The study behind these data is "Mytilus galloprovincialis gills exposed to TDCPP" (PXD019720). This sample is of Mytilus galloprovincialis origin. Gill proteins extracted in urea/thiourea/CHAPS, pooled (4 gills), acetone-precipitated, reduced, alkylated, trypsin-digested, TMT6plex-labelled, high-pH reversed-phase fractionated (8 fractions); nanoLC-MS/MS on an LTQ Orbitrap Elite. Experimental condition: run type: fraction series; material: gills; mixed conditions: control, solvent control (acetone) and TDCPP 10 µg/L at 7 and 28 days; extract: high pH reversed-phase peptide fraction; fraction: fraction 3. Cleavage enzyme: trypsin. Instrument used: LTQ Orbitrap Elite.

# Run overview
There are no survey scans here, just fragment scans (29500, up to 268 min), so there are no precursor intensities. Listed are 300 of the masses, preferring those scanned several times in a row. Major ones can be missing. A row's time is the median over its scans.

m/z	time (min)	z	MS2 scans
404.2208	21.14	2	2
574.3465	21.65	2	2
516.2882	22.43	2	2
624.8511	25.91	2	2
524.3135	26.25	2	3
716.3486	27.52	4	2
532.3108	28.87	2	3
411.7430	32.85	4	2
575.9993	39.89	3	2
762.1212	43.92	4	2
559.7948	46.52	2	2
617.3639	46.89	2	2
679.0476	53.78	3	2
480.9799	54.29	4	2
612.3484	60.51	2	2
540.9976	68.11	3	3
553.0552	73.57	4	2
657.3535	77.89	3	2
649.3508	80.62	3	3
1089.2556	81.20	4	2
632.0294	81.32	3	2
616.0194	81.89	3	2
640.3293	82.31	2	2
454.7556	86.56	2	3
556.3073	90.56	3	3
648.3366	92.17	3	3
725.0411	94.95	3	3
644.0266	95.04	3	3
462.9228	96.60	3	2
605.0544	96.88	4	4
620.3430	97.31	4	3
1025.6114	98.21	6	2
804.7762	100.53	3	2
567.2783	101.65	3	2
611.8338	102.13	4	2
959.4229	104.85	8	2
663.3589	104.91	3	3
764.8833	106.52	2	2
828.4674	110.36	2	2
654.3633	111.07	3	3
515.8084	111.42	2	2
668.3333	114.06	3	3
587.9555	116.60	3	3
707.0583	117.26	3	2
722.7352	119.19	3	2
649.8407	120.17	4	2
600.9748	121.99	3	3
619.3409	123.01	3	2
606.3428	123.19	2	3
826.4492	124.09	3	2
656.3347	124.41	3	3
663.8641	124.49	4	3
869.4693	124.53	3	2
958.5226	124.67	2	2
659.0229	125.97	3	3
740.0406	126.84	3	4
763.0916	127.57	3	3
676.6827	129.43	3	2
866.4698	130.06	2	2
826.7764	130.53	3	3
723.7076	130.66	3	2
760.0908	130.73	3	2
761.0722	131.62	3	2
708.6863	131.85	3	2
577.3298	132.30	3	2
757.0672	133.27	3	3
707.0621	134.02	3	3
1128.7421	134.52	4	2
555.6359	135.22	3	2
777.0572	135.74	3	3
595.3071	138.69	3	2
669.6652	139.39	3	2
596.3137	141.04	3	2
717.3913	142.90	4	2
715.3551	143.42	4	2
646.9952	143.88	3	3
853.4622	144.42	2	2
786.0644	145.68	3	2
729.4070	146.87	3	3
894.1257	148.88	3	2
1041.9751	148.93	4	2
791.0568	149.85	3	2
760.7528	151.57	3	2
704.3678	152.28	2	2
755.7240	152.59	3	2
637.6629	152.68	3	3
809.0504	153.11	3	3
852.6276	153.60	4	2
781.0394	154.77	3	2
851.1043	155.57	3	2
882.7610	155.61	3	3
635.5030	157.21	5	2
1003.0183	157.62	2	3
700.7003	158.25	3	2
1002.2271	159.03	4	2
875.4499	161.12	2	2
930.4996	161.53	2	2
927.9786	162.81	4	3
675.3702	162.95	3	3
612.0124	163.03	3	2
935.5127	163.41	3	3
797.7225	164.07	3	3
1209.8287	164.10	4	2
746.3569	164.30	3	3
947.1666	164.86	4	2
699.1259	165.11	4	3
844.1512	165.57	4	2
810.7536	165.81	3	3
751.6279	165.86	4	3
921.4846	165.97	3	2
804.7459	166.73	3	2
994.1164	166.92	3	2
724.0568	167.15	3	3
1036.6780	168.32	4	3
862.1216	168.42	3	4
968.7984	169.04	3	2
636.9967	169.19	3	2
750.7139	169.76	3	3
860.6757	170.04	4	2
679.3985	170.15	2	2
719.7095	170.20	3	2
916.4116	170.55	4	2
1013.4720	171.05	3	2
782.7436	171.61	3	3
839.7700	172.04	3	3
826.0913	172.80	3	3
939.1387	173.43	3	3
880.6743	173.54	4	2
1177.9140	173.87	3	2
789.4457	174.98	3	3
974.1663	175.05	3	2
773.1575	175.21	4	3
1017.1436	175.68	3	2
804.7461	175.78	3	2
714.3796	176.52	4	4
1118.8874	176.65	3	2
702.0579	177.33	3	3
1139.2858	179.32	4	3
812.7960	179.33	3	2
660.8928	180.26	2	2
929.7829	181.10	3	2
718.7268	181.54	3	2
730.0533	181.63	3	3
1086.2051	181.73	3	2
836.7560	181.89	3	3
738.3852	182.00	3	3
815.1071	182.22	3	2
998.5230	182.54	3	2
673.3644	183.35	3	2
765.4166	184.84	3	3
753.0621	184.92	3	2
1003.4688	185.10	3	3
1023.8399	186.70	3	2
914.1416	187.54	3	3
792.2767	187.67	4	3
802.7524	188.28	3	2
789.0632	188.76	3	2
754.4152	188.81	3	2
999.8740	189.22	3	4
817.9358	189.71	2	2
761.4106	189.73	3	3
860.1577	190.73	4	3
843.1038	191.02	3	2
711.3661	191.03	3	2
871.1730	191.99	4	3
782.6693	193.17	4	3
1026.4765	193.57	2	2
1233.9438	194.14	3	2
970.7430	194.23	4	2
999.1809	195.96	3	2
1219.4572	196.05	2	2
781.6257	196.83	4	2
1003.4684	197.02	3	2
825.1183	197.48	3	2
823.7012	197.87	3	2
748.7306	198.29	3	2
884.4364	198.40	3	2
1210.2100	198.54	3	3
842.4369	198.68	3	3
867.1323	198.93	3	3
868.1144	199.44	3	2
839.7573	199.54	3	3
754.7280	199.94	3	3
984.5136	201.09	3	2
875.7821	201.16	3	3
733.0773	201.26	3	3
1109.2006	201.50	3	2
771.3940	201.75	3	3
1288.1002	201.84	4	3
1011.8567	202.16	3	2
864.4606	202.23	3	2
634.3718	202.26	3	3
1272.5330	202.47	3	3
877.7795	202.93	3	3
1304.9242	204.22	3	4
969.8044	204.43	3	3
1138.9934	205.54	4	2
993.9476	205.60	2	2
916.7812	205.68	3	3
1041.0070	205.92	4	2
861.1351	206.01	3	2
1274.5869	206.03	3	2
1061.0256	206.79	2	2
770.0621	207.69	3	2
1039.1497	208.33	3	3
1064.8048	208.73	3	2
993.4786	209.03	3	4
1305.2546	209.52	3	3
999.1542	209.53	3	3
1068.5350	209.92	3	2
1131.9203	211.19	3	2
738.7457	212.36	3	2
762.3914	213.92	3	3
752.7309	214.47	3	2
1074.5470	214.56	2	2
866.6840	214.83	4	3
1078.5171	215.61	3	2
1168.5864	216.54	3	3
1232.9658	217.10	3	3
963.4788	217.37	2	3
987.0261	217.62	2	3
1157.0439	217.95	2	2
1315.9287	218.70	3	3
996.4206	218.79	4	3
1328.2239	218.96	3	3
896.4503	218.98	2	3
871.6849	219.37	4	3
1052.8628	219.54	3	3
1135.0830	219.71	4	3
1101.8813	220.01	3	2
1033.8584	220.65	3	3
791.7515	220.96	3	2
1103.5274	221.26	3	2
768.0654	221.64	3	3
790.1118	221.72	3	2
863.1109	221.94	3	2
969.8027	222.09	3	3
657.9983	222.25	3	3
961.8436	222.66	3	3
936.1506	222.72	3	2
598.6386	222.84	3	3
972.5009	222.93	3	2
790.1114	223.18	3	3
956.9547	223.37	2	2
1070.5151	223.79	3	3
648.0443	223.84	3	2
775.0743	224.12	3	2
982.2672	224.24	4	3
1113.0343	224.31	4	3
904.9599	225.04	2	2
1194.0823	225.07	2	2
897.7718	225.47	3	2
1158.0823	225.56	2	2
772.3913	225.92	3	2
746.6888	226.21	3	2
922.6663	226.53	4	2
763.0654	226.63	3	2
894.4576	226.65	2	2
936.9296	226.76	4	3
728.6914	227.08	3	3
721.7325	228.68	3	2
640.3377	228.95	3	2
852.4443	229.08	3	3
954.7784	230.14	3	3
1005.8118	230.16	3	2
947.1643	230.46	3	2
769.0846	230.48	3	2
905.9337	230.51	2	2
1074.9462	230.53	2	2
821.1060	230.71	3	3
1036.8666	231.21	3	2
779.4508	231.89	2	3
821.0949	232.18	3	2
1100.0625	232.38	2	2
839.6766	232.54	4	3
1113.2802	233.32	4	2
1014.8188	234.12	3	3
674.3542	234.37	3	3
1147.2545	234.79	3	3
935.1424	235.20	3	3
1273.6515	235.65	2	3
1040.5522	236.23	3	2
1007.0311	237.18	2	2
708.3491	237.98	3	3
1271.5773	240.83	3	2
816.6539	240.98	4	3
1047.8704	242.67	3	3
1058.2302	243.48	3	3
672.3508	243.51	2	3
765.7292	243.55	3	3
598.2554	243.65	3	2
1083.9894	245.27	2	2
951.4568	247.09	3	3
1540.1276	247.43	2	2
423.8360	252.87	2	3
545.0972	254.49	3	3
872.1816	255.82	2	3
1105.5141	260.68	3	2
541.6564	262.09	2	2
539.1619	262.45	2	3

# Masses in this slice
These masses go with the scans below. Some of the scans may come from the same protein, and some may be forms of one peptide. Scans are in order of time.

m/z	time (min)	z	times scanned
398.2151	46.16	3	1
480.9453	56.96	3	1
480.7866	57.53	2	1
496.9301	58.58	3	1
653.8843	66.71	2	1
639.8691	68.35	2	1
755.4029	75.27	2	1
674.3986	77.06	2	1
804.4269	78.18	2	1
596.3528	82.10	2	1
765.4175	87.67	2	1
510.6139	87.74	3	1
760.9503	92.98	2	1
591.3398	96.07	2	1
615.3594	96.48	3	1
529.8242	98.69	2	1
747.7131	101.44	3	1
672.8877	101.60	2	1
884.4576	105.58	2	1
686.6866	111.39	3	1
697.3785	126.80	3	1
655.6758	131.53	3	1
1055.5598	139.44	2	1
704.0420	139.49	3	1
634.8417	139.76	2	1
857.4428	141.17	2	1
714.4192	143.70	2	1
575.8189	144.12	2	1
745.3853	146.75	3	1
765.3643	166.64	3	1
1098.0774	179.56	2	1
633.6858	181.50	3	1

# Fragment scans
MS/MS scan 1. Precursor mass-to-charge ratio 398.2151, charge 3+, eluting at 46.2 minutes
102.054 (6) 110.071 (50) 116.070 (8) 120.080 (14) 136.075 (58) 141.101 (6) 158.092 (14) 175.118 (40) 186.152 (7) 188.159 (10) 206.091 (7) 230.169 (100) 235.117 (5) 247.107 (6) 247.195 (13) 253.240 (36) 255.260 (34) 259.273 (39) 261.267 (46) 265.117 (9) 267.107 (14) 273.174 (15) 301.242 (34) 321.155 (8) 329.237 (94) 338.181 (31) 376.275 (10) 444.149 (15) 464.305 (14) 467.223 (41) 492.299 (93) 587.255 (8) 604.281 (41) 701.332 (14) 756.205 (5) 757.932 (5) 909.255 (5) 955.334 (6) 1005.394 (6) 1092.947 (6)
Peak labels: 175.12 = y1 | 338.18 = y2 | 467.22 = y3 | 604.28 = y4 | 701.33 = y5 | 329.24 = b1 | 492.30 = b2 | 158.09 = y1-NH3 | 321.16 = y2-NH3 | 587.26 = y4-NH3 | 301.24 = a1 | 464.31 = a2 | 235.12 = internal-PH | 267.11 = internal-HE | 102.05 = Imm-E | 110.07 = Imm-H | 136.08 = Imm-Y | 230.17 = whole tag
Hits:
- [TMT6plex]-VYPHEYR | 99%
From: Glutamate synthase (NADPH/NADH) (MGAL_10B036620, A0A8B6CAD4)

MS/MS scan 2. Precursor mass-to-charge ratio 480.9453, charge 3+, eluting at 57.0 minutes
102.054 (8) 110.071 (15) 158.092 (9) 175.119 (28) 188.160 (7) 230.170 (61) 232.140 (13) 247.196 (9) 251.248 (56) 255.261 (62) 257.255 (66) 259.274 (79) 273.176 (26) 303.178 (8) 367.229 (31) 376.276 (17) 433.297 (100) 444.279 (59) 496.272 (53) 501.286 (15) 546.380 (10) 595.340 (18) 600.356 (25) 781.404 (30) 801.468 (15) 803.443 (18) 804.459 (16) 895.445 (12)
Peak labels: 376.28 = y1 | 433.30 = y2 | 546.38 = y3 | 367.23 = b1 | 496.27 = b2 | 595.34 = b3 | 781.40 = b5 | 895.45 = b6 | 102.05 = Imm-E | 110.07 = Imm-H | 230.17 = whole tag
Hits:
- [TMT6plex]-HEVADNIGK[TMT6plex] | 99%
From: Uncharacterized protein (MGAL_10B069693, A0A8B6HRK5)

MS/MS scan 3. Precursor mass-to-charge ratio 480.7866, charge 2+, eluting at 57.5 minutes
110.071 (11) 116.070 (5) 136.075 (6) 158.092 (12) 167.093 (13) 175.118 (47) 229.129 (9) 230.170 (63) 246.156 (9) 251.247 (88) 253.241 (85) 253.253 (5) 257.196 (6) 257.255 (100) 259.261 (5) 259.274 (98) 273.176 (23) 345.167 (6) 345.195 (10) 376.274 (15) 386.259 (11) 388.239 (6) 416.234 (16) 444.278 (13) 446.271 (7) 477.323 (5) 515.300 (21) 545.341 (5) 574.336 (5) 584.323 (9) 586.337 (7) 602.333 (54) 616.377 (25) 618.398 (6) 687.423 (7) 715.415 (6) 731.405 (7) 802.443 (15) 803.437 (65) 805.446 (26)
Peak labels: 175.12 = y1 | 246.16 = y2 | 446.27 = y4 | 545.34 = y5 | 273.18 = y5^2 | 616.38 = y6 | 345.20 = b1 | 416.23 = b2 | 515.30 = b3 | 602.33 = b4 | 715.42 = b5 | 158.09 = y1-NH3 | 229.13 = y2-NH3 | 584.32 = b4-H2O | 388.24 = a2 | 574.34 = a4 | 687.42 = a5 | 230.17 = whole tag
Hits:
- [TMT6plex]-DAVSIAR | 99%
From: Uncharacterized protein (MGAL_10B069693, A0A8B6HRK5)

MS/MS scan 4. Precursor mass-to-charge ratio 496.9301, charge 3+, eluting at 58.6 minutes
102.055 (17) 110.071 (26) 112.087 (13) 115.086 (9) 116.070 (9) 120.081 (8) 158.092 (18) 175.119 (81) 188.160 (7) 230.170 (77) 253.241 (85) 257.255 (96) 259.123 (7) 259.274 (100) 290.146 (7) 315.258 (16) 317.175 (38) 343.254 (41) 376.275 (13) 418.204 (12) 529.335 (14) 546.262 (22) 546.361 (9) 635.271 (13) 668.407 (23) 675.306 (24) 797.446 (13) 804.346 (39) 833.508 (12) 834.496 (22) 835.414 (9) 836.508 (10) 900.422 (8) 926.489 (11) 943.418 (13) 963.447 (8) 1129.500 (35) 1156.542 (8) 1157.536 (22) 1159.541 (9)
Peak labels: 175.12 = y1 | 290.15 = y2 | 418.20 = y3 | 546.26 = y4 | 675.31 = y5 | 804.35 = y6 | 343.25 = b1 | 529.34 = b2 | 158.09 = y1-NH3 | 943.42 = y7-NH3 | 1129.50 = y8-NH3 | 668.41 = b3-NH3 | 797.45 = b4-NH3 | 926.49 = b5-NH3 | 315.26 = a1 | 102.06 = Imm-E | 112.09 = Imm-R-NH3 | 230.17 = whole tag
Hits:
- [TMT6plex]-IWREEQQDR | 99%
From: Clathrin light chain (MGAL_10B073122, A0A8B6DB95)

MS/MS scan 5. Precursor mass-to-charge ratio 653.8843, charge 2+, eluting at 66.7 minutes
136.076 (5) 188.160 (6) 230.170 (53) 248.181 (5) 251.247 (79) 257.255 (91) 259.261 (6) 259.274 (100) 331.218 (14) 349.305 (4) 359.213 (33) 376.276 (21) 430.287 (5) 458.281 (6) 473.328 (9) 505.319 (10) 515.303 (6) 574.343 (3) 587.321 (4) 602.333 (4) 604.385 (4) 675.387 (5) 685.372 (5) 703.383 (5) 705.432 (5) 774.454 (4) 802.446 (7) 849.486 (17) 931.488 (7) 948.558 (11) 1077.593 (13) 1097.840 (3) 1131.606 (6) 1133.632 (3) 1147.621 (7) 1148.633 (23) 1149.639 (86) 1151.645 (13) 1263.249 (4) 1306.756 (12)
Peak labels: 376.28 = y1 | 505.32 = y2 | 604.39 = y3 | 705.43 = y4 | 849.49 = y6 | 948.56 = y7 | 359.21 = b1 | 458.28 = b2 | 515.30 = b3 | 602.33 = b4 | 703.38 = b5 | 802.45 = b6 | 931.49 = b7 | 774.45 = y5-H2O | 685.37 = b5-H2O | 331.22 = a1 | 430.29 = a2 | 574.34 = a4 | 675.39 = a5 | 1306.76 = precursor | 230.17 = whole tag
Hits:
- [TMT6plex]-EVGSTVEK[TMT6plex] | 99%
From: Uncharacterized protein (MGAL_10B091645, A0A8B6GPV5)

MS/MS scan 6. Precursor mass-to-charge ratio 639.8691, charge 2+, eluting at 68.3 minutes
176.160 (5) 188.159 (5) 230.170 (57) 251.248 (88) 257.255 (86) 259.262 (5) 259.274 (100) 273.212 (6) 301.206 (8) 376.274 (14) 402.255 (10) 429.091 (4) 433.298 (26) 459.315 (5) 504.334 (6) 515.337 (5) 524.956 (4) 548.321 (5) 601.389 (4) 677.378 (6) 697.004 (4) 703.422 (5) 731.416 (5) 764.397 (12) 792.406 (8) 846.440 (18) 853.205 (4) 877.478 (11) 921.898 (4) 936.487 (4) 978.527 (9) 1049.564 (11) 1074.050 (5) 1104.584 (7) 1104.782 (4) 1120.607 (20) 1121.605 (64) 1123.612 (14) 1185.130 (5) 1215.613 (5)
Peak labels: 376.27 = y1 | 433.30 = y2 | 548.32 = y3 | 764.40 = y5 | 877.48 = y6 | 978.53 = y7 | 301.21 = b1 | 402.26 = b2 | 515.34 = b3 | 731.42 = b5 | 846.44 = b6 | 273.21 = a1 | 703.42 = a5 | 230.17 = whole tag
Hits:
- [TMT6plex]-ATLSEDGK[TMT6plex] | 99%
From: Acyl-CoA dehydrogenase family member 9 (MGAL_10B005387, A0A8B6GUY1)

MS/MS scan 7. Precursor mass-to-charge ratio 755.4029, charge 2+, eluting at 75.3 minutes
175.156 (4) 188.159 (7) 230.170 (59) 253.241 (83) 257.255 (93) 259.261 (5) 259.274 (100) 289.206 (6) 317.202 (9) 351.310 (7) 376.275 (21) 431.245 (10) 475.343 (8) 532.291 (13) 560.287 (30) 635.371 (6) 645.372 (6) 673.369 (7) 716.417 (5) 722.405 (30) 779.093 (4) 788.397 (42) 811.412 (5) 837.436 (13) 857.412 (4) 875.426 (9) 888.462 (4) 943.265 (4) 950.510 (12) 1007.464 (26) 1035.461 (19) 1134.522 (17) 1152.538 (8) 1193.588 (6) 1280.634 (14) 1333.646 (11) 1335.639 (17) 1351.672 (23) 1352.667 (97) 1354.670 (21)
Peak labels: 376.28 = y1 | 475.34 = y2 | 635.37 = y3 | 722.41 = y4 | 837.44 = y5 | 950.51 = y6 | 1193.59 = y8 | 317.20 = b1 | 431.25 = b2 | 560.29 = b3 | 673.37 = b4 | 788.40 = b5 | 875.43 = b6 | 1035.46 = b7 | 1134.52 = b8 | 857.41 = b6-H2O | 289.21 = a1 | 532.29 = a3 | 645.37 = a4 | 1007.46 = a7 | 230.17 = whole tag
Hits:
- [TMT6plex]-SNEIDSC[Carbamidomethyl]VK[TMT6plex] | 99%
From: Actin-related protein 2/3 complex subunit 5 (MGAL_10B032881, A0A8B6DAL8)

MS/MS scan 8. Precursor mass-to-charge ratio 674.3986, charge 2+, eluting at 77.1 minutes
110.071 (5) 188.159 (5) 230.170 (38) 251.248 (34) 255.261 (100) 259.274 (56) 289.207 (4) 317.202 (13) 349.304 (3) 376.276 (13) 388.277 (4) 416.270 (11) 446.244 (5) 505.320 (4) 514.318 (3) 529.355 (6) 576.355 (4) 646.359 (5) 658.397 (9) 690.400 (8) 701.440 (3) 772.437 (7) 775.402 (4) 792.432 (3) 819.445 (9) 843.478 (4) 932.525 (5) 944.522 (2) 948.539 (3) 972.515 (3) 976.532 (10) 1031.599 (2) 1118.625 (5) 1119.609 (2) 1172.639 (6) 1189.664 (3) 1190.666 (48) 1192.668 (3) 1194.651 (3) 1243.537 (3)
Peak labels: 376.28 = y1 | 505.32 = y2 | 576.36 = y3 | 690.40 = y4 | 819.45 = y5 | 932.53 = y6 | 1031.60 = y7 | 317.20 = b1 | 416.27 = b2 | 529.36 = b3 | 658.40 = b4 | 772.44 = b5 | 843.48 = b6 | 972.52 = b7 | 289.21 = a1 | 388.28 = a2 | 944.52 = a7 | 230.17 = whole tag
Hits:
- [TMT6plex]-SVIENAEK[TMT6plex] | 99%
From: WD repeat and coiled-coil-containing protein (MGAL_10B092318, A0A8B6GRE2)

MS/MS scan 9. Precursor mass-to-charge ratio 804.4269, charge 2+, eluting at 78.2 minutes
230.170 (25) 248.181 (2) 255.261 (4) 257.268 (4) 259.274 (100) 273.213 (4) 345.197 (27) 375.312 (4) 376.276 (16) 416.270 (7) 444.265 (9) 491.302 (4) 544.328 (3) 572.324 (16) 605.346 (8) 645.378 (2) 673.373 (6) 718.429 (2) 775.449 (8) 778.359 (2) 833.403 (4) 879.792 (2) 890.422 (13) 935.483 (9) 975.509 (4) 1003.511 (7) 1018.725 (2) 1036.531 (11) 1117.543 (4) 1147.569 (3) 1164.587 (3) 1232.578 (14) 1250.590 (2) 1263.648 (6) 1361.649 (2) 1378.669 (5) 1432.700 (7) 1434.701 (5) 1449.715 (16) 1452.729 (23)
Peak labels: 376.28 = y1 | 491.30 = y2 | 605.35 = y3 | 718.43 = y4 | 775.45 = y5 | 935.48 = y6 | 1036.53 = y7 | 1164.59 = y8 | 1263.65 = y9 | 345.20 = b1 | 444.27 = b2 | 572.32 = b3 | 673.37 = b4 | 833.40 = b5 | 890.42 = b6 | 1003.51 = b7 | 1117.54 = b8 | 1232.58 = b9 | 1147.57 = y8-NH3 | 416.27 = a2 | 544.33 = a3 | 645.38 = a4 | 975.51 = a7 | 230.17 = whole tag
Hits:
- [TMT6plex]-DVQTC[Carbamidomethyl]GINDK[TMT6plex] | 99%
From: Uncharacterized protein (MGAL_10B077385, A0A8B6BXB2)

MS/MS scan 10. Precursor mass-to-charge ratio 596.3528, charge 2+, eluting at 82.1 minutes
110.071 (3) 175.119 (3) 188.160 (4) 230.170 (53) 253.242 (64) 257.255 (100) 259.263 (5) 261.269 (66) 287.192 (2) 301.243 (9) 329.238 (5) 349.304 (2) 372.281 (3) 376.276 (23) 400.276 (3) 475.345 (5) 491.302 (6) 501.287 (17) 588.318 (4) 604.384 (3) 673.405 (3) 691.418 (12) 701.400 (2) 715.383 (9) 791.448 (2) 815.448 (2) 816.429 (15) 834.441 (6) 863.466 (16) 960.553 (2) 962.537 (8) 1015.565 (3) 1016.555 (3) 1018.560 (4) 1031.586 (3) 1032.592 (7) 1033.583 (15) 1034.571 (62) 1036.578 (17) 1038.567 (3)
Peak labels: 376.28 = y1 | 491.30 = y2 | 604.38 = y3 | 691.42 = y4 | 863.47 = y6 | 329.24 = b1 | 501.29 = b3 | 588.32 = b4 | 701.40 = b5 | 816.43 = b6 | 673.41 = y4-H2O | 301.24 = a1 | 230.17 = whole tag
Hits:
- [TMT6plex]-VGDSLDK[TMT6plex] | 98%
From: Aldehyde dehydrogenase (NAD+) (MGAL_10B059249, A0A8B6EPI5)

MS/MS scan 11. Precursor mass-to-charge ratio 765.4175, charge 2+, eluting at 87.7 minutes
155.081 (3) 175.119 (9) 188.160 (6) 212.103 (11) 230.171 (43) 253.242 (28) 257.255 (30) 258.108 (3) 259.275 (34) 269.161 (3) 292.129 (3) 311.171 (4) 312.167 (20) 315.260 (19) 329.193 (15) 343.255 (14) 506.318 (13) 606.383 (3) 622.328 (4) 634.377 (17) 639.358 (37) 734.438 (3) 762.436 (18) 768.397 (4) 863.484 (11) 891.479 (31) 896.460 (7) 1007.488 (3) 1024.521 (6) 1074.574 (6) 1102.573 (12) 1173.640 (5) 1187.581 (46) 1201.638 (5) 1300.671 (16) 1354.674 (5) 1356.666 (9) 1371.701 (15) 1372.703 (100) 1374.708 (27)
Peak labels: 175.12 = y1 | 329.19 = y3 | 639.36 = y6 | 768.40 = y7 | 896.46 = y8 | 1024.52 = y9 | 1187.58 = y10 | 343.26 = b1 | 506.32 = b2 | 634.38 = b3 | 762.44 = b4 | 891.48 = b5 | 1102.57 = b7 | 1201.64 = b8 | 312.17 = y3-NH3 | 622.33 = y6-NH3 | 1007.49 = y9-NH3 | 315.26 = a1 | 606.38 = a3 | 734.44 = a4 | 863.48 = a5 | 1074.57 = a7 | 1173.64 = a8 | 155.08 = internal-PG | 212.10 = internal-PN | 258.11 = internal-QE | 292.13 = internal-YQ | 311.17 = internal-PNV | 230.17 = whole tag
Hits:
- [TMT6plex]-IYQQEPNVPGR | 99%
From: Thyroglobulin type-1 domain-containing protein (MGAL_10B089008, A0A8B6C4T2)

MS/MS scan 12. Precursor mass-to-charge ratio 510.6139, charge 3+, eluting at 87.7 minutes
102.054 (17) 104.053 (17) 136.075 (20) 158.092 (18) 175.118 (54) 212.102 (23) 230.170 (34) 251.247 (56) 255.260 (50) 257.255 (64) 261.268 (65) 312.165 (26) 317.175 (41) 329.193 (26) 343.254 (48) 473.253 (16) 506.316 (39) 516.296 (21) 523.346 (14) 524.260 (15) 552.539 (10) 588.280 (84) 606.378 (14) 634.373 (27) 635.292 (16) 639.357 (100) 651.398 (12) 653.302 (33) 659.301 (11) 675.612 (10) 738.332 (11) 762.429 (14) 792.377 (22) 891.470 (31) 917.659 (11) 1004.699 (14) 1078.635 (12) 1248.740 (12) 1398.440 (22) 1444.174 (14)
The same neutral mass as scan 11, at another charge and at about the same time. Shared peaks include that scan's b1, b2, b3, b4, b5, y1, y3 and y6.
Peak labels: 175.12 = y1 | 329.19 = y3 | 639.36 = y6 | 343.25 = b1 | 506.32 = b2 | 634.37 = b3 | 762.43 = b4 | 891.47 = b5 | 158.09 = y1-NH3 | 312.17 = y3-NH3 | 606.38 = a3 | 102.05 = Imm-E | 136.08 = Imm-Y | 230.17 = whole tag
Hits:
- [TMT6plex]-IYQQEPNVPGR | 99%
From: Thyroglobulin type-1 domain-containing protein (MGAL_10B089008, A0A8B6C4T2)
Further peaks fit a co-eluting peptide: [TMT6plex]-GGEDMREYWR (3+, m/z 509.91): 473.25 = b3 | 524.26 = y3 | 588.28 = b4 | 653.30 = y4

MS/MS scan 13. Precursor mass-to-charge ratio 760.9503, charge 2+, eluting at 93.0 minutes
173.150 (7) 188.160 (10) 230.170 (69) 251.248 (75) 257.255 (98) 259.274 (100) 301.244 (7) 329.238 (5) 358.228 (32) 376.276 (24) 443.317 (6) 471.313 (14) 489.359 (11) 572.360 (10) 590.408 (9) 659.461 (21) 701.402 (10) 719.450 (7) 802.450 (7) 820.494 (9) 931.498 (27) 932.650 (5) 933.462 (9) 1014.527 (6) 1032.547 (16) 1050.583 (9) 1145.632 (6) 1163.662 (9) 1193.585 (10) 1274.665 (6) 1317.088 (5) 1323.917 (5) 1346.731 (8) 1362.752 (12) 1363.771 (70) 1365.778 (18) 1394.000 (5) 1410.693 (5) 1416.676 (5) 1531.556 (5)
Peak labels: 376.28 = y1 | 489.36 = y2 | 590.41 = y3 | 719.45 = y4 | 820.49 = y5 | 1050.58 = y7 | 1163.66 = y8 | 358.23 = b1 | 471.31 = b2 | 572.36 = b3 | 701.40 = b4 | 802.45 = b5 | 931.50 = b6 | 1032.55 = b7 | 1145.63 = b8 | 1014.53 = b7-H2O | 443.32 = a2 | 230.17 = whole tag
Hits:
- [TMT6plex]-QLTETETIK[TMT6plex] | 99%
From: Ribosome maturation protein SDO1 (MGAL_10B086083, A0A8B6EAR1)

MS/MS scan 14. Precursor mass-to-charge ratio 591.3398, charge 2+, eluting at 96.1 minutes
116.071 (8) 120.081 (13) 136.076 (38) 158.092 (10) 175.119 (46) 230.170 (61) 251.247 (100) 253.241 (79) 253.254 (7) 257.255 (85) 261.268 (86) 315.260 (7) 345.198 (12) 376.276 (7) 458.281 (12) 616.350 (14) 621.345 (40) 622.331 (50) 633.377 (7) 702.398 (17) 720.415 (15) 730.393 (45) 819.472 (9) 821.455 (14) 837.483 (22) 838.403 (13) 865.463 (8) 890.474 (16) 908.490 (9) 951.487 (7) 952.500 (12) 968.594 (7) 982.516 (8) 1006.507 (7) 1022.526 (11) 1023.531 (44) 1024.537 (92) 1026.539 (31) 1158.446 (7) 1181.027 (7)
Peak labels: 175.12 = y1 | 837.48 = y7 | 345.20 = b1 | 458.28 = b2 | 621.35 = b3 | 720.42 = b4 | 821.46 = b5 | 908.49 = b6 | 158.09 = y1-NH3 | 819.47 = y7-H2O | 702.40 = b4-H2O | 890.47 = b6-H2O | 136.08 = Imm-Y | 230.17 = whole tag
Hits:
- [TMT6plex]-DLYVTSVR | 99%
From: Intraflagellar transport protein 80 (MGAL_10B001823, A0A8B6H8D9)

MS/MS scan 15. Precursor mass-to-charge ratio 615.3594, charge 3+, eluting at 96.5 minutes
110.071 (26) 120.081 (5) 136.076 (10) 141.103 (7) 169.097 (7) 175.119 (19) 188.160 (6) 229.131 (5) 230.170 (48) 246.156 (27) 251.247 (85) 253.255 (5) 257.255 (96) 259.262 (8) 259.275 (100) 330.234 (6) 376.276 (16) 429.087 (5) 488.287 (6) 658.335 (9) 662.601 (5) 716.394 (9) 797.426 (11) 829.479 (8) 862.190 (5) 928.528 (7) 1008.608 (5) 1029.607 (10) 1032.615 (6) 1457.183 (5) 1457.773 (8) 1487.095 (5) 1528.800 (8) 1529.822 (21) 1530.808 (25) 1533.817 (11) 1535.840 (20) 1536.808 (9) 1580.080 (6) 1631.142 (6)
Peak labels: 175.12 = y1 | 246.16 = y2 | 488.29 = y4 | 716.39 = y6 | 829.48 = y7 | 658.34 = b4 | 229.13 = y2-NH3 | 330.23 = a1 | 230.17 = whole tag
Hits:
- [TMT6plex]-QNADK[TMT6plex]IVELEAR | 90%
From: Coiled-coil domain-containing protein 170 (MGAL_10B083858, A0A8B6BSQ3)

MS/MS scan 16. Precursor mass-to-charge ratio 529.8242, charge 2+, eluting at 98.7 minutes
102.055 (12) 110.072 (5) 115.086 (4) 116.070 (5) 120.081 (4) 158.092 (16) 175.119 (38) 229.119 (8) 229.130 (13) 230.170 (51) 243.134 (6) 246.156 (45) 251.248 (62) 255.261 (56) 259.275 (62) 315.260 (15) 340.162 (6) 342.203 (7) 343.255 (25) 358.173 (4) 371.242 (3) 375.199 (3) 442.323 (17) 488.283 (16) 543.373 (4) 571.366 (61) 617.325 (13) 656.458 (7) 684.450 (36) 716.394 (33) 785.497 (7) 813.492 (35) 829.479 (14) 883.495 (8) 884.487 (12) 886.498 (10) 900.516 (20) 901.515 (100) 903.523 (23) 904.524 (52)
Against scan 15, the neutral mass is about 785.42 Da lighter. Recurring here: scan 15's y1, y2, y4 and y6.
Peak labels: 175.12 = y1 | 246.16 = y2 | 375.20 = y3 | 488.28 = y4 | 617.33 = y5 | 716.39 = y6 | 343.26 = b1 | 442.32 = b2 | 571.37 = b3 | 684.45 = b4 | 813.49 = b5 | 158.09 = y1-NH3 | 229.13 = y2-NH3 | 358.17 = y3-NH3 | 315.26 = a1 | 543.37 = a3 | 656.46 = a4 | 785.50 = a5 | 229.12 = internal-VE | 243.13 = internal-EL | 342.20 = internal-VEL | 102.06 = Imm-E | 230.17 = whole tag
Hits:
- [TMT6plex]-IVELEAR | 99%
From: Coiled-coil domain-containing protein 170 (MGAL_10B083858, A0A8B6BSQ3)

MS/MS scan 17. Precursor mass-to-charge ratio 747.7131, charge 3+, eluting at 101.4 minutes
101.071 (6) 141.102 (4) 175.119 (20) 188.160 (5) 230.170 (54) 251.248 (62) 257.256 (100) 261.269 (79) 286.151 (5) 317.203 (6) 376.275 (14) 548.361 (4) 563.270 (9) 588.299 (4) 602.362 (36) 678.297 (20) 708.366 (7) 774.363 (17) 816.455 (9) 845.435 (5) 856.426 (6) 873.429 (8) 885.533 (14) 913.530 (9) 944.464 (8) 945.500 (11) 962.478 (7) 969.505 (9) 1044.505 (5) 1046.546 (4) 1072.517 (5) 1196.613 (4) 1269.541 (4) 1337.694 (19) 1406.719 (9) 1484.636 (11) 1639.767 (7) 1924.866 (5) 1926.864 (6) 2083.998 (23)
Peak labels: 175.12 = y1 | 602.36 = y5 | 816.46 = y7 | 945.50 = y8 | 1046.55 = y9 | 317.20 = b1 | 563.27 = b3 | 678.30 = b4 | 1639.77 = b10 | 286.15 = y2-NH3 | 101.07 = Imm-Q | 230.17 = whole tag
Hits:
- [TMT6plex]-SMDDC[Carbamidomethyl]K[TMT6plex]TEVDLSVQR | 99%
From: Aldehyde dehydrogenase (NAD+) (MGAL_10B059249, A0A8B6EPI5)

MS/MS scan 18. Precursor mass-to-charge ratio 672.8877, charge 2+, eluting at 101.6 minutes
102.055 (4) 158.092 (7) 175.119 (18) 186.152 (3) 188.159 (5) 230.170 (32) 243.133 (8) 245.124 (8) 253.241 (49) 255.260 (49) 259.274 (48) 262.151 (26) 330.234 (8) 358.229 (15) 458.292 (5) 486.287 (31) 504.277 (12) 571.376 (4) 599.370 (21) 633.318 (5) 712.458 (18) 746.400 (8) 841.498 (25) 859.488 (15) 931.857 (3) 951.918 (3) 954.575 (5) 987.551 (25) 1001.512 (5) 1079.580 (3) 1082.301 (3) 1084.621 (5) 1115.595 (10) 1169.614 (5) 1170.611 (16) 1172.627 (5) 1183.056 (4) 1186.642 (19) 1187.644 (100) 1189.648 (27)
Peak labels: 175.12 = y1 | 262.15 = y2 | 504.28 = y4 | 633.32 = y5 | 746.40 = y6 | 859.49 = y7 | 987.55 = y8 | 358.23 = b1 | 486.29 = b2 | 599.37 = b3 | 712.46 = b4 | 841.50 = b5 | 954.58 = b6 | 158.09 = y1-NH3 | 245.12 = y2-NH3 | 330.23 = a1 | 458.29 = a2 | 571.38 = a3 | 102.06 = Imm-E | 230.17 = whole tag
Hits:
- [TMT6plex]-QQIIELESR | 99%
From: Coiled-coil domain-containing protein 170 (MGAL_10B083858, A0A8B6BSQ3)

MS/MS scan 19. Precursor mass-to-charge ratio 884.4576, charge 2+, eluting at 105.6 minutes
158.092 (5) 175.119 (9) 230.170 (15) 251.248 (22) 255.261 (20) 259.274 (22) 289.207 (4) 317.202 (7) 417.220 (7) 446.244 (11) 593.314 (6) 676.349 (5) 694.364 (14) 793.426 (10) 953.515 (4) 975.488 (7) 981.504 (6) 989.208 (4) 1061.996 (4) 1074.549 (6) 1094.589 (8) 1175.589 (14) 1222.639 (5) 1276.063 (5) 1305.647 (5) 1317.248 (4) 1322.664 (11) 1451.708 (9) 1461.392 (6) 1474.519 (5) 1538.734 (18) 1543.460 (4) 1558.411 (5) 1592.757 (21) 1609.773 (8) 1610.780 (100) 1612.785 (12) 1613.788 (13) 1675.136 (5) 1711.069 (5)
Peak labels: 175.12 = y1 | 417.22 = y3 | 975.49 = y8 | 1074.55 = y9 | 1175.59 = y10 | 1322.66 = y11 | 1451.71 = y12 | 317.20 = b1 | 446.24 = b2 | 593.31 = b3 | 694.36 = b4 | 793.43 = b5 | 981.50 = b7 | 1094.59 = b8 | 1222.64 = b9 | 158.09 = y1-NH3 | 1305.65 = y11-NH3 | 676.35 = b4-H2O | 289.21 = a1 | 953.52 = a7 | 230.17 = whole tag
Hits:
- [TMT6plex]-SEFTVSTLQEQNR | 99%
From: Coiled-coil domain-containing protein 170 (MGAL_10B083858, A0A8B6BSQ3)

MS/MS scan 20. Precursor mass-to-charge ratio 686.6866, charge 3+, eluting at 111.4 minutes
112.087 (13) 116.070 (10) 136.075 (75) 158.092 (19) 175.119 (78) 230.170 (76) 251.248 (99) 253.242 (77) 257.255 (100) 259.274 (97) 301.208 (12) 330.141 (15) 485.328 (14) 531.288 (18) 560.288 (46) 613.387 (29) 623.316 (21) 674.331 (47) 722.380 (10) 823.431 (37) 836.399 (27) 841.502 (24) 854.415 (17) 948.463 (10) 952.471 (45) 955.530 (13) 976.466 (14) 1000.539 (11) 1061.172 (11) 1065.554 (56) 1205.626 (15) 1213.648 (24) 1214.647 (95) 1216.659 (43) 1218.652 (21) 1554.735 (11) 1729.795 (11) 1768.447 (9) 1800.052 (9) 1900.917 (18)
Peak labels: 175.12 = y1 | 623.32 = y5 | 722.38 = y6 | 823.43 = y7 | 952.47 = y8 | 1065.55 = y9 | 560.29 = b4 | 674.33 = b5 | 158.09 = y1-NH3 | 330.14 = y3-NH3 | 976.47 = b7-NH3 | 112.09 = Imm-R-NH3 | 136.08 = Imm-Y | 230.17 = whole tag
Hits:
- [TMT6plex]-SGADNYRLETVYLGDR | 99%
From: Coiled-coil domain-containing protein 170 (MGAL_10B083858, A0A8B6BSQ3)

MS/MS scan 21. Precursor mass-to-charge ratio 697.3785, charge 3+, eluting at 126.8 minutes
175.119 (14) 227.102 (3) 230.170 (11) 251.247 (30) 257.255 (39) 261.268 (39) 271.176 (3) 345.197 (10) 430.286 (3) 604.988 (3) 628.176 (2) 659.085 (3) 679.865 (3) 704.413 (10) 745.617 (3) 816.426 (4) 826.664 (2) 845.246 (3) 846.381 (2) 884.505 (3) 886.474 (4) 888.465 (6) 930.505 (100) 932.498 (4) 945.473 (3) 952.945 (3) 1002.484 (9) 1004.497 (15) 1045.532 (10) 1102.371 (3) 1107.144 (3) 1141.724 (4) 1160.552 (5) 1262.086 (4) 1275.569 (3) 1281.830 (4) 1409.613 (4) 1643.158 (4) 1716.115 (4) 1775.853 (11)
Peak labels: 175.12 = y1 | 704.41 = y6 | 930.51 = y8 | 1045.53 = y9 | 1160.55 = y10 | 345.20 = b1 | 271.18 = y2-NH3 | 816.43 = y7-NH3 | 430.29 = a2 | 227.10 = internal-PE | 230.17 = whole tag
Hits:
- [TMT6plex]-DIK[TMT6plex]DDDPEMTAIIR | 99%
From: Glycine hydroxymethyltransferase (MGAL_10B012135, A0A8B6D5N5)

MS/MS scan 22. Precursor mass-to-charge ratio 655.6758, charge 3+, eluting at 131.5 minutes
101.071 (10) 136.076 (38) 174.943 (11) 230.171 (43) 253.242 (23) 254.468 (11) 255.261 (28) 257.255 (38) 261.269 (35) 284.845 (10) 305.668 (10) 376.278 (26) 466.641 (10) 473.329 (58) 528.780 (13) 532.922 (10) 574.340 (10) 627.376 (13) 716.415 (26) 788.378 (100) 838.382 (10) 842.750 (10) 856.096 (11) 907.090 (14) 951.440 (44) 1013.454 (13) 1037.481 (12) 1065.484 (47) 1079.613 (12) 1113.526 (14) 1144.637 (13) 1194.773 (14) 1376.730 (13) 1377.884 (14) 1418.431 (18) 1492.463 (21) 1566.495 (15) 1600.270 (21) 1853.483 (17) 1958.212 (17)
Peak labels: 376.28 = y1 | 473.33 = y2 | 716.42 = y4 | 788.38 = b4 | 951.44 = b5 | 1065.48 = b6 | 101.07 = Imm-Q | 136.08 = Imm-Y | 230.17 = whole tag
Hits:
- [TMT6plex]-WEQDYNLADQPK[TMT6plex] | 99%
From: Anoctamin (MGAL_10B007630, A0A8B6D6T7)

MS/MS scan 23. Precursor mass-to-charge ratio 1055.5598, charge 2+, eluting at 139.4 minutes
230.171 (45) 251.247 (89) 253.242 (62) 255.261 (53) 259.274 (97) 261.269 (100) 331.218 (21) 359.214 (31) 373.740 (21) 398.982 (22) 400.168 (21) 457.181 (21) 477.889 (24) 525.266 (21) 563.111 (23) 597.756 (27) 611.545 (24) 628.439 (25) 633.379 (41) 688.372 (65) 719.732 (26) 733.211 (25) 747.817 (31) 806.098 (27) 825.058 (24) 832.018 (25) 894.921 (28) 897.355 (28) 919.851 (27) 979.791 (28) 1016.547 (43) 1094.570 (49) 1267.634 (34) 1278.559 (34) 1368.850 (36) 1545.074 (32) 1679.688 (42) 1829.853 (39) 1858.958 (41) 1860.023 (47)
Peak labels: 633.38 = y4 | 1094.57 = y8 | 359.21 = b1 | 688.37 = b4 | 1016.55 = b7 | 331.22 = a1 | 230.17 = whole tag
Hits:
- [TMT6plex]-ELTDNTLC[Carbamidomethyl]SITAEGK[TMT6plex] | 90%
From: Carbonic anhydrase (CAII, A0A0N9FGL8)

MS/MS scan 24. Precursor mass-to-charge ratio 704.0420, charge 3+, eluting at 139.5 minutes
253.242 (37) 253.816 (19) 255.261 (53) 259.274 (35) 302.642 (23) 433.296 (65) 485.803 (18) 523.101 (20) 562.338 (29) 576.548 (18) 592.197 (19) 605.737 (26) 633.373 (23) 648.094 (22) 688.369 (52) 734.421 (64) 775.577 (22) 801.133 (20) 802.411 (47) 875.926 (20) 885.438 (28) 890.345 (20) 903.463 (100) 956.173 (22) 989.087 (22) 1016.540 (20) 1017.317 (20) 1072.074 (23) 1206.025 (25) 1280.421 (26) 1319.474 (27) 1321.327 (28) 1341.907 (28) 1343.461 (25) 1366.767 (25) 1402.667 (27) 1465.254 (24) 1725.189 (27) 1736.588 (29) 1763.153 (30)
The same neutral mass as scan 23, in a different charge state and at about the same time. Shared peaks include scan 23's b4, b7 and y4.
Peak labels: 433.30 = y2 | 562.34 = y3 | 633.37 = y4 | 734.42 = y5 | 688.37 = b4 | 802.41 = b5 | 903.46 = b6 | 1016.54 = b7
Hits:
- [TMT6plex]-ELTDNTLC[Carbamidomethyl]SITAEGK[TMT6plex] | 99%
From: Carbonic anhydrase (CAII, A0A0N9FGL8)

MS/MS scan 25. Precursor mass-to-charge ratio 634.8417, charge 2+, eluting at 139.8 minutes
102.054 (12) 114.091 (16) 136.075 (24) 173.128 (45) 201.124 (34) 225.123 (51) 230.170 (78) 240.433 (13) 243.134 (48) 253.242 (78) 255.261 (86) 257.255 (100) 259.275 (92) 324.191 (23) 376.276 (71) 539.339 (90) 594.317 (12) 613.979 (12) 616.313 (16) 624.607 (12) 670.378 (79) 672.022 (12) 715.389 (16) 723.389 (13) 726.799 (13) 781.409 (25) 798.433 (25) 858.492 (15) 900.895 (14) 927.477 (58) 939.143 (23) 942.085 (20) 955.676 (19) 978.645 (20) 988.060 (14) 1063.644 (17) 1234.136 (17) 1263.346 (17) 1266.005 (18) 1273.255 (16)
Peak labels: 376.28 = y1 | 539.34 = y2 | 670.38 = y3 | 798.43 = y4 | 927.48 = y5 | 243.13 = b2 | 781.41 = y4-NH3 | 225.12 = b2-H2O | 324.19 = b3-H2O | 114.09 = a1 | 102.05 = Imm-E | 136.08 = Imm-Y | 230.17 = whole tag
Hits:
- [Acetyl]-VTVEQMYK[TMT6plex] | 98%
From: Apoptosis inhibitor 5 (MGAL_10B004225, A0A8B6BZA9)

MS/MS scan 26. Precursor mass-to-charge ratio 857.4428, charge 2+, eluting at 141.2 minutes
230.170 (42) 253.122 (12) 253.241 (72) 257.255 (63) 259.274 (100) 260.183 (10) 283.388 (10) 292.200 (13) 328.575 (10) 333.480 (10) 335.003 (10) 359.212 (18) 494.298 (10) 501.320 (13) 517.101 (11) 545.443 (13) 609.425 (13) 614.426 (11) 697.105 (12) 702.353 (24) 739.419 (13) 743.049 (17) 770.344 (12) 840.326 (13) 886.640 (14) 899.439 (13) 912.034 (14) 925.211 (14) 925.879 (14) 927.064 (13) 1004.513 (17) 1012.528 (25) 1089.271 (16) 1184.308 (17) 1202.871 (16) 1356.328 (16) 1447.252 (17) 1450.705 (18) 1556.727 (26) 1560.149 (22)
Peak labels: 739.42 = y4 | 899.44 = y5 | 1012.53 = y6 | 359.21 = b1 | 702.35 = b4 | 230.17 = whole tag
Hits:
- [TMT6plex]-EIDDLC[Carbamidomethyl]SFEK[TMT6plex] | 90%
From: Sulfotransferase domain-containing protein (MGAL_10B033806, A0A8B6EHG3)

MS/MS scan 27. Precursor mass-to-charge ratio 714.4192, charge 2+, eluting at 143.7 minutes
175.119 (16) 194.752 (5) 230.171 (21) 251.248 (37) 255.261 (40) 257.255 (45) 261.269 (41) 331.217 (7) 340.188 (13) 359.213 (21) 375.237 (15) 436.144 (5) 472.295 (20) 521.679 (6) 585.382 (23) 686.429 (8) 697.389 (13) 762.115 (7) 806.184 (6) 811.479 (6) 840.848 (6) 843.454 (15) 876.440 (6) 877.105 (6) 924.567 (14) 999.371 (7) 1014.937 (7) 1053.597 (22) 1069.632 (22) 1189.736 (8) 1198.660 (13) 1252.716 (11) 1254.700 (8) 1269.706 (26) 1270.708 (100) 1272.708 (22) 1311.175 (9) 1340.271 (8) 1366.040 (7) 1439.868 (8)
Peak labels: 175.12 = y1 | 375.24 = y3 | 843.45 = y7 | 1069.63 = y9 | 359.21 = b1 | 472.30 = b2 | 585.38 = b3 | 811.48 = b5 | 924.57 = b6 | 1053.60 = b7 | 697.39 = y6-NH3 | 331.22 = a1 | 340.19 = internal-IEP | 230.17 = whole tag
Hits:
- [TMT6plex]-ELIEPLEISR | 99%
From: Novel STAND NTPase 3 domain-containing protein (MGAL_10B011578, A0A8B6DXU5)

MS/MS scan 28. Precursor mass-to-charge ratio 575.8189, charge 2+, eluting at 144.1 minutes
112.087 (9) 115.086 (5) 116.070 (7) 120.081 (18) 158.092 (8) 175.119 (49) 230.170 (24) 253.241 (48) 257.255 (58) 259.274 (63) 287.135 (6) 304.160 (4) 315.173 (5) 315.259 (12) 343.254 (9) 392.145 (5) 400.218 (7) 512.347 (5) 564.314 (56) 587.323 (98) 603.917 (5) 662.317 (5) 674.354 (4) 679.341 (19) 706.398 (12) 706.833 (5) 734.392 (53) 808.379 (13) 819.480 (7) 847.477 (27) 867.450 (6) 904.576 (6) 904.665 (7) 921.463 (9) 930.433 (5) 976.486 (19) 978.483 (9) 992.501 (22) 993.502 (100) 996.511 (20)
Peak labels: 175.12 = y1 | 304.16 = y2 | 564.31 = y4 | 679.34 = y5 | 808.38 = y6 | 343.25 = b1 | 587.32 = b3 | 734.39 = b4 | 847.48 = b5 | 158.09 = y1-NH3 | 287.14 = y2-NH3 | 400.22 = y3-NH3 | 662.32 = y5-NH3 | 315.26 = a1 | 706.40 = a4 | 819.48 = a5 | 392.15 = internal-EDF | 112.09 = Imm-R-NH3 | 120.08 = Imm-F | 230.17 = whole tag
Hits:
- [TMT6plex]-LEDFLER | 99%
From: Small ribosomal subunit protein uS4 (MGAL_10B044863, A0A8B6H5I1)

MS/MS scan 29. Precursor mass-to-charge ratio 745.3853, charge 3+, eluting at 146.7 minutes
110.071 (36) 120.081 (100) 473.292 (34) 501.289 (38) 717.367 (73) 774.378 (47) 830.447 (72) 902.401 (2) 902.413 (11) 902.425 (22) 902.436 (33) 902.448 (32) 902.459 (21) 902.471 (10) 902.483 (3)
Peak labels: 830.45 = y6 | 501.29 = b3 | 774.38 = b6 | 902.44 = b7 | 473.29 = a3 | 110.07 = Imm-H | 120.08 = Imm-F
Hits:
- [TMT6plex]-DGVSEGQFQQVLYHELR | 90%
From: Protein argonaute-1 (A0A140H128)

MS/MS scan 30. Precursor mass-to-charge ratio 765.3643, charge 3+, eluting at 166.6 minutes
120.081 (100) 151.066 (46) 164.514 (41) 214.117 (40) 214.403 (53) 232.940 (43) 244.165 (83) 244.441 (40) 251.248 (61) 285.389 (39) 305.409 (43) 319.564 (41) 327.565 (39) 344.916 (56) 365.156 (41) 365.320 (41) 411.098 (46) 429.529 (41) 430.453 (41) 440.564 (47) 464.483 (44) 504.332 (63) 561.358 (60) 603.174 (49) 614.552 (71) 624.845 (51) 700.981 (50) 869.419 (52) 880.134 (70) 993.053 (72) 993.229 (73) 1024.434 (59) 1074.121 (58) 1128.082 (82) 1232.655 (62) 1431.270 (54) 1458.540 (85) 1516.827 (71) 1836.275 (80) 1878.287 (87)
Peak labels: no ion series assigned
Hits: not identified

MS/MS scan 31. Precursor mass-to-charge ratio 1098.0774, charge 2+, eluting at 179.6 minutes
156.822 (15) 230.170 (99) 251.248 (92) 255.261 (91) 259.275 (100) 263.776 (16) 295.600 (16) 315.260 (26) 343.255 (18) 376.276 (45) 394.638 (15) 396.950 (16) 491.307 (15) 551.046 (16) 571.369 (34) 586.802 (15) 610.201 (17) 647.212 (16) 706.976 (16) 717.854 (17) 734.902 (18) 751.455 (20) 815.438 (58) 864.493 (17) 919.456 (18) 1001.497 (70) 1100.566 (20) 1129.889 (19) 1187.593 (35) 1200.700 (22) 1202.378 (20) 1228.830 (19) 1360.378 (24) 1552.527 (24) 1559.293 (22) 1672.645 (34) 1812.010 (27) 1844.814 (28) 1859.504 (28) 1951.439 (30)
Peak labels: 376.28 = y1 | 491.31 = y2 | 751.46 = y4 | 343.26 = b1 | 571.37 = b3 | 815.44 = b5 | 1001.50 = b7 | 1100.57 = b8 | 1187.59 = b9 | 315.26 = a1 | 230.17 = whole tag
Hits:
- [TMT6plex]-ILDEDGEVSQELFDK[TMT6plex] | 99%
From: Calcium-transporting ATPase (MGAL_10B079547, A0A8B6CYD5)

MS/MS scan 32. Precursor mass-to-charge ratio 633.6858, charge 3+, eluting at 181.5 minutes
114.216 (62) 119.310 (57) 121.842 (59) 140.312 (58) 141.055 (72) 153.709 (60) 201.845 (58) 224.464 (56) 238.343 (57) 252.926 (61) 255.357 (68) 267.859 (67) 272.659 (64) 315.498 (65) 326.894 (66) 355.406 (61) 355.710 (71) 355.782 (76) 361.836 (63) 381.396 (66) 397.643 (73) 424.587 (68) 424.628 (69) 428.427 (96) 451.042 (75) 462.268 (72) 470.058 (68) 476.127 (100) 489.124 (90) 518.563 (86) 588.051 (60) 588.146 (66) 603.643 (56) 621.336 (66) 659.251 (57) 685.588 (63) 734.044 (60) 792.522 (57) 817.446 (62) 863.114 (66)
Peak labels: 462.27 = b8^2
Hits:
- [TMT6plex]-TGPAGPRGSNGSPGTK[TMT6plex] | 60%
From: Uncharacterized protein (MGAL_10B045922, A0A8B6D578), if the peptide is right

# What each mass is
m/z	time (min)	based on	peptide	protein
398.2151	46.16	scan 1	[TMT6plex]-VYPHEYR	Glutamate synthase (NADPH/NADH) (A0A8B6CAD4)
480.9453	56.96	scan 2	[TMT6plex]-HEVADNIGK[TMT6plex]	Uncharacterized protein (A0A8B6HRK5)
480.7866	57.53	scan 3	[TMT6plex]-DAVSIAR	Uncharacterized protein (A0A8B6HRK5)
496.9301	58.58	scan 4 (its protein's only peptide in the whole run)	[TMT6plex]-IWREEQQDR	Clathrin light chain (A0A8B6DB95) (rests on one peptide)
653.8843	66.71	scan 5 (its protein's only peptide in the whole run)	[TMT6plex]-EVGSTVEK[TMT6plex]	Uncharacterized protein (A0A8B6GPV5) (rests on one peptide)
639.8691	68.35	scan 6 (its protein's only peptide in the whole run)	[TMT6plex]-ATLSEDGK[TMT6plex]	Acyl-CoA dehydrogenase family member 9 (A0A8B6GUY1) (rests on one peptide)
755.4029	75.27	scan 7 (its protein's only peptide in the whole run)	[TMT6plex]-SNEIDSC[Carbamidomethyl]VK[TMT6plex]	Actin-related protein 2/3 complex subunit 5 (A0A8B6DAL8) (rests on one peptide)
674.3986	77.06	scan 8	[TMT6plex]-SVIENAEK[TMT6plex]	WD repeat and coiled-coil-containing protein (A0A8B6GRE2)
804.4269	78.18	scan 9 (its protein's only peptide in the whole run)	[TMT6plex]-DVQTC[Carbamidomethyl]GINDK[TMT6plex]	Uncharacterized protein (A0A8B6BXB2) (rests on one peptide)
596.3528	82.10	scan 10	[TMT6plex]-VGDSLDK[TMT6plex]	Aldehyde dehydrogenase (NAD+) (A0A8B6EPI5)
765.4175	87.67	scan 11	[TMT6plex]-IYQQEPNVPGR	Thyroglobulin type-1 domain-containing protein (A0A8B6C4T2)
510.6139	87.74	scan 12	[TMT6plex]-IYQQEPNVPGR	Thyroglobulin type-1 domain-containing protein (A0A8B6C4T2)
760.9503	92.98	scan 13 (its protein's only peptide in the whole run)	[TMT6plex]-QLTETETIK[TMT6plex]	Ribosome maturation protein SDO1 (A0A8B6EAR1) (rests on one peptide)
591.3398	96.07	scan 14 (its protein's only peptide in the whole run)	[TMT6plex]-DLYVTSVR	Intraflagellar transport protein 80 (A0A8B6H8D9) (rests on one peptide)
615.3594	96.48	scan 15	[TMT6plex]-QNADK[TMT6plex]IVELEAR	Coiled-coil domain-containing protein 170 (A0A8B6BSQ3)
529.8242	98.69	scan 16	[TMT6plex]-IVELEAR	Coiled-coil domain-containing protein 170 (A0A8B6BSQ3)
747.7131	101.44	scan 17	[TMT6plex]-SMDDC[Carbamidomethyl]K[TMT6plex]TEVDLSVQR	Aldehyde dehydrogenase (NAD+) (A0A8B6EPI5)
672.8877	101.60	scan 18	[TMT6plex]-QQIIELESR	Coiled-coil domain-containing protein 170 (A0A8B6BSQ3)
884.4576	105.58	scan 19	[TMT6plex]-SEFTVSTLQEQNR	Coiled-coil domain-containing protein 170 (A0A8B6BSQ3)
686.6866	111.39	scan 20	[TMT6plex]-SGADNYRLETVYLGDR	Coiled-coil domain-containing protein 170 (A0A8B6BSQ3)
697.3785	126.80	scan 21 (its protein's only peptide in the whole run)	[TMT6plex]-DIK[TMT6plex]DDDPEMTAIIR	Glycine hydroxymethyltransferase (A0A8B6D5N5) (rests on one peptide)
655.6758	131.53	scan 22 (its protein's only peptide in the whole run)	[TMT6plex]-WEQDYNLADQPK[TMT6plex]	Anoctamin (A0A8B6D6T7) (rests on one peptide)
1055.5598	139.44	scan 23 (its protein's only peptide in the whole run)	[TMT6plex]-ELTDNTLC[Carbamidomethyl]SITAEGK[TMT6plex]	CAII (rests on one peptide)
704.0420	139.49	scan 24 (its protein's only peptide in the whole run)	[TMT6plex]-ELTDNTLC[Carbamidomethyl]SITAEGK[TMT6plex]	CAII (rests on one peptide)
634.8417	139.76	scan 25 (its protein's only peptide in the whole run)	[Acetyl]-VTVEQMYK[TMT6plex]	Apoptosis inhibitor 5 (A0A8B6BZA9) (rests on one peptide)
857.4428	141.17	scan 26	[TMT6plex]-EIDDLC[Carbamidomethyl]SFEK[TMT6plex]	Sulfotransferase domain-containing protein (A0A8B6EHG3)
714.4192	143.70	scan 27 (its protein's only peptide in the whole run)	[TMT6plex]-ELIEPLEISR	Novel STAND NTPase 3 domain-containing protein (A0A8B6DXU5) (rests on one peptide)
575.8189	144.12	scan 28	[TMT6plex]-LEDFLER	Small ribosomal subunit protein uS4 (A0A8B6H5I1)
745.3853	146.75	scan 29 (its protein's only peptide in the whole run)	[TMT6plex]-DGVSEGQFQQVLYHELR	Protein argonaute-1 (A0A140H128) (rests on one peptide)
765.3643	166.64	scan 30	not assigned	-
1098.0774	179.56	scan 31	[TMT6plex]-ILDEDGEVSQELFDK[TMT6plex]	Calcium-transporting ATPase (A0A8B6CYD5)
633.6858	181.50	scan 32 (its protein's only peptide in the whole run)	[TMT6plex]-TGPAGPRGSNGSPGTK[TMT6plex] (uncertain)	Uncharacterized protein (A0A8B6D578), if the peptide is right (rests on one peptide)

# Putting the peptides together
- Scans 2 and 3: 2 peptides of Uncharacterized protein (MGAL_10B069693, A0A8B6HRK5). These scans cover residues 119-125 and 349-357 of its 511 residues.
- Scans 10 and 17: 2 peptides of Aldehyde dehydrogenase (NAD+) (MGAL_10B059249, A0A8B6EPI5). These scans cover residues 340-346 and 634-648 of its 825 residues.
- Scans 15, 16, 18, 19 and 20: 5 peptides of Coiled-coil domain-containing protein 170 (MGAL_10B083858, A0A8B6BSQ3). These scans cover residues 127-142, 206-214 and 225-249 of its 861 residues.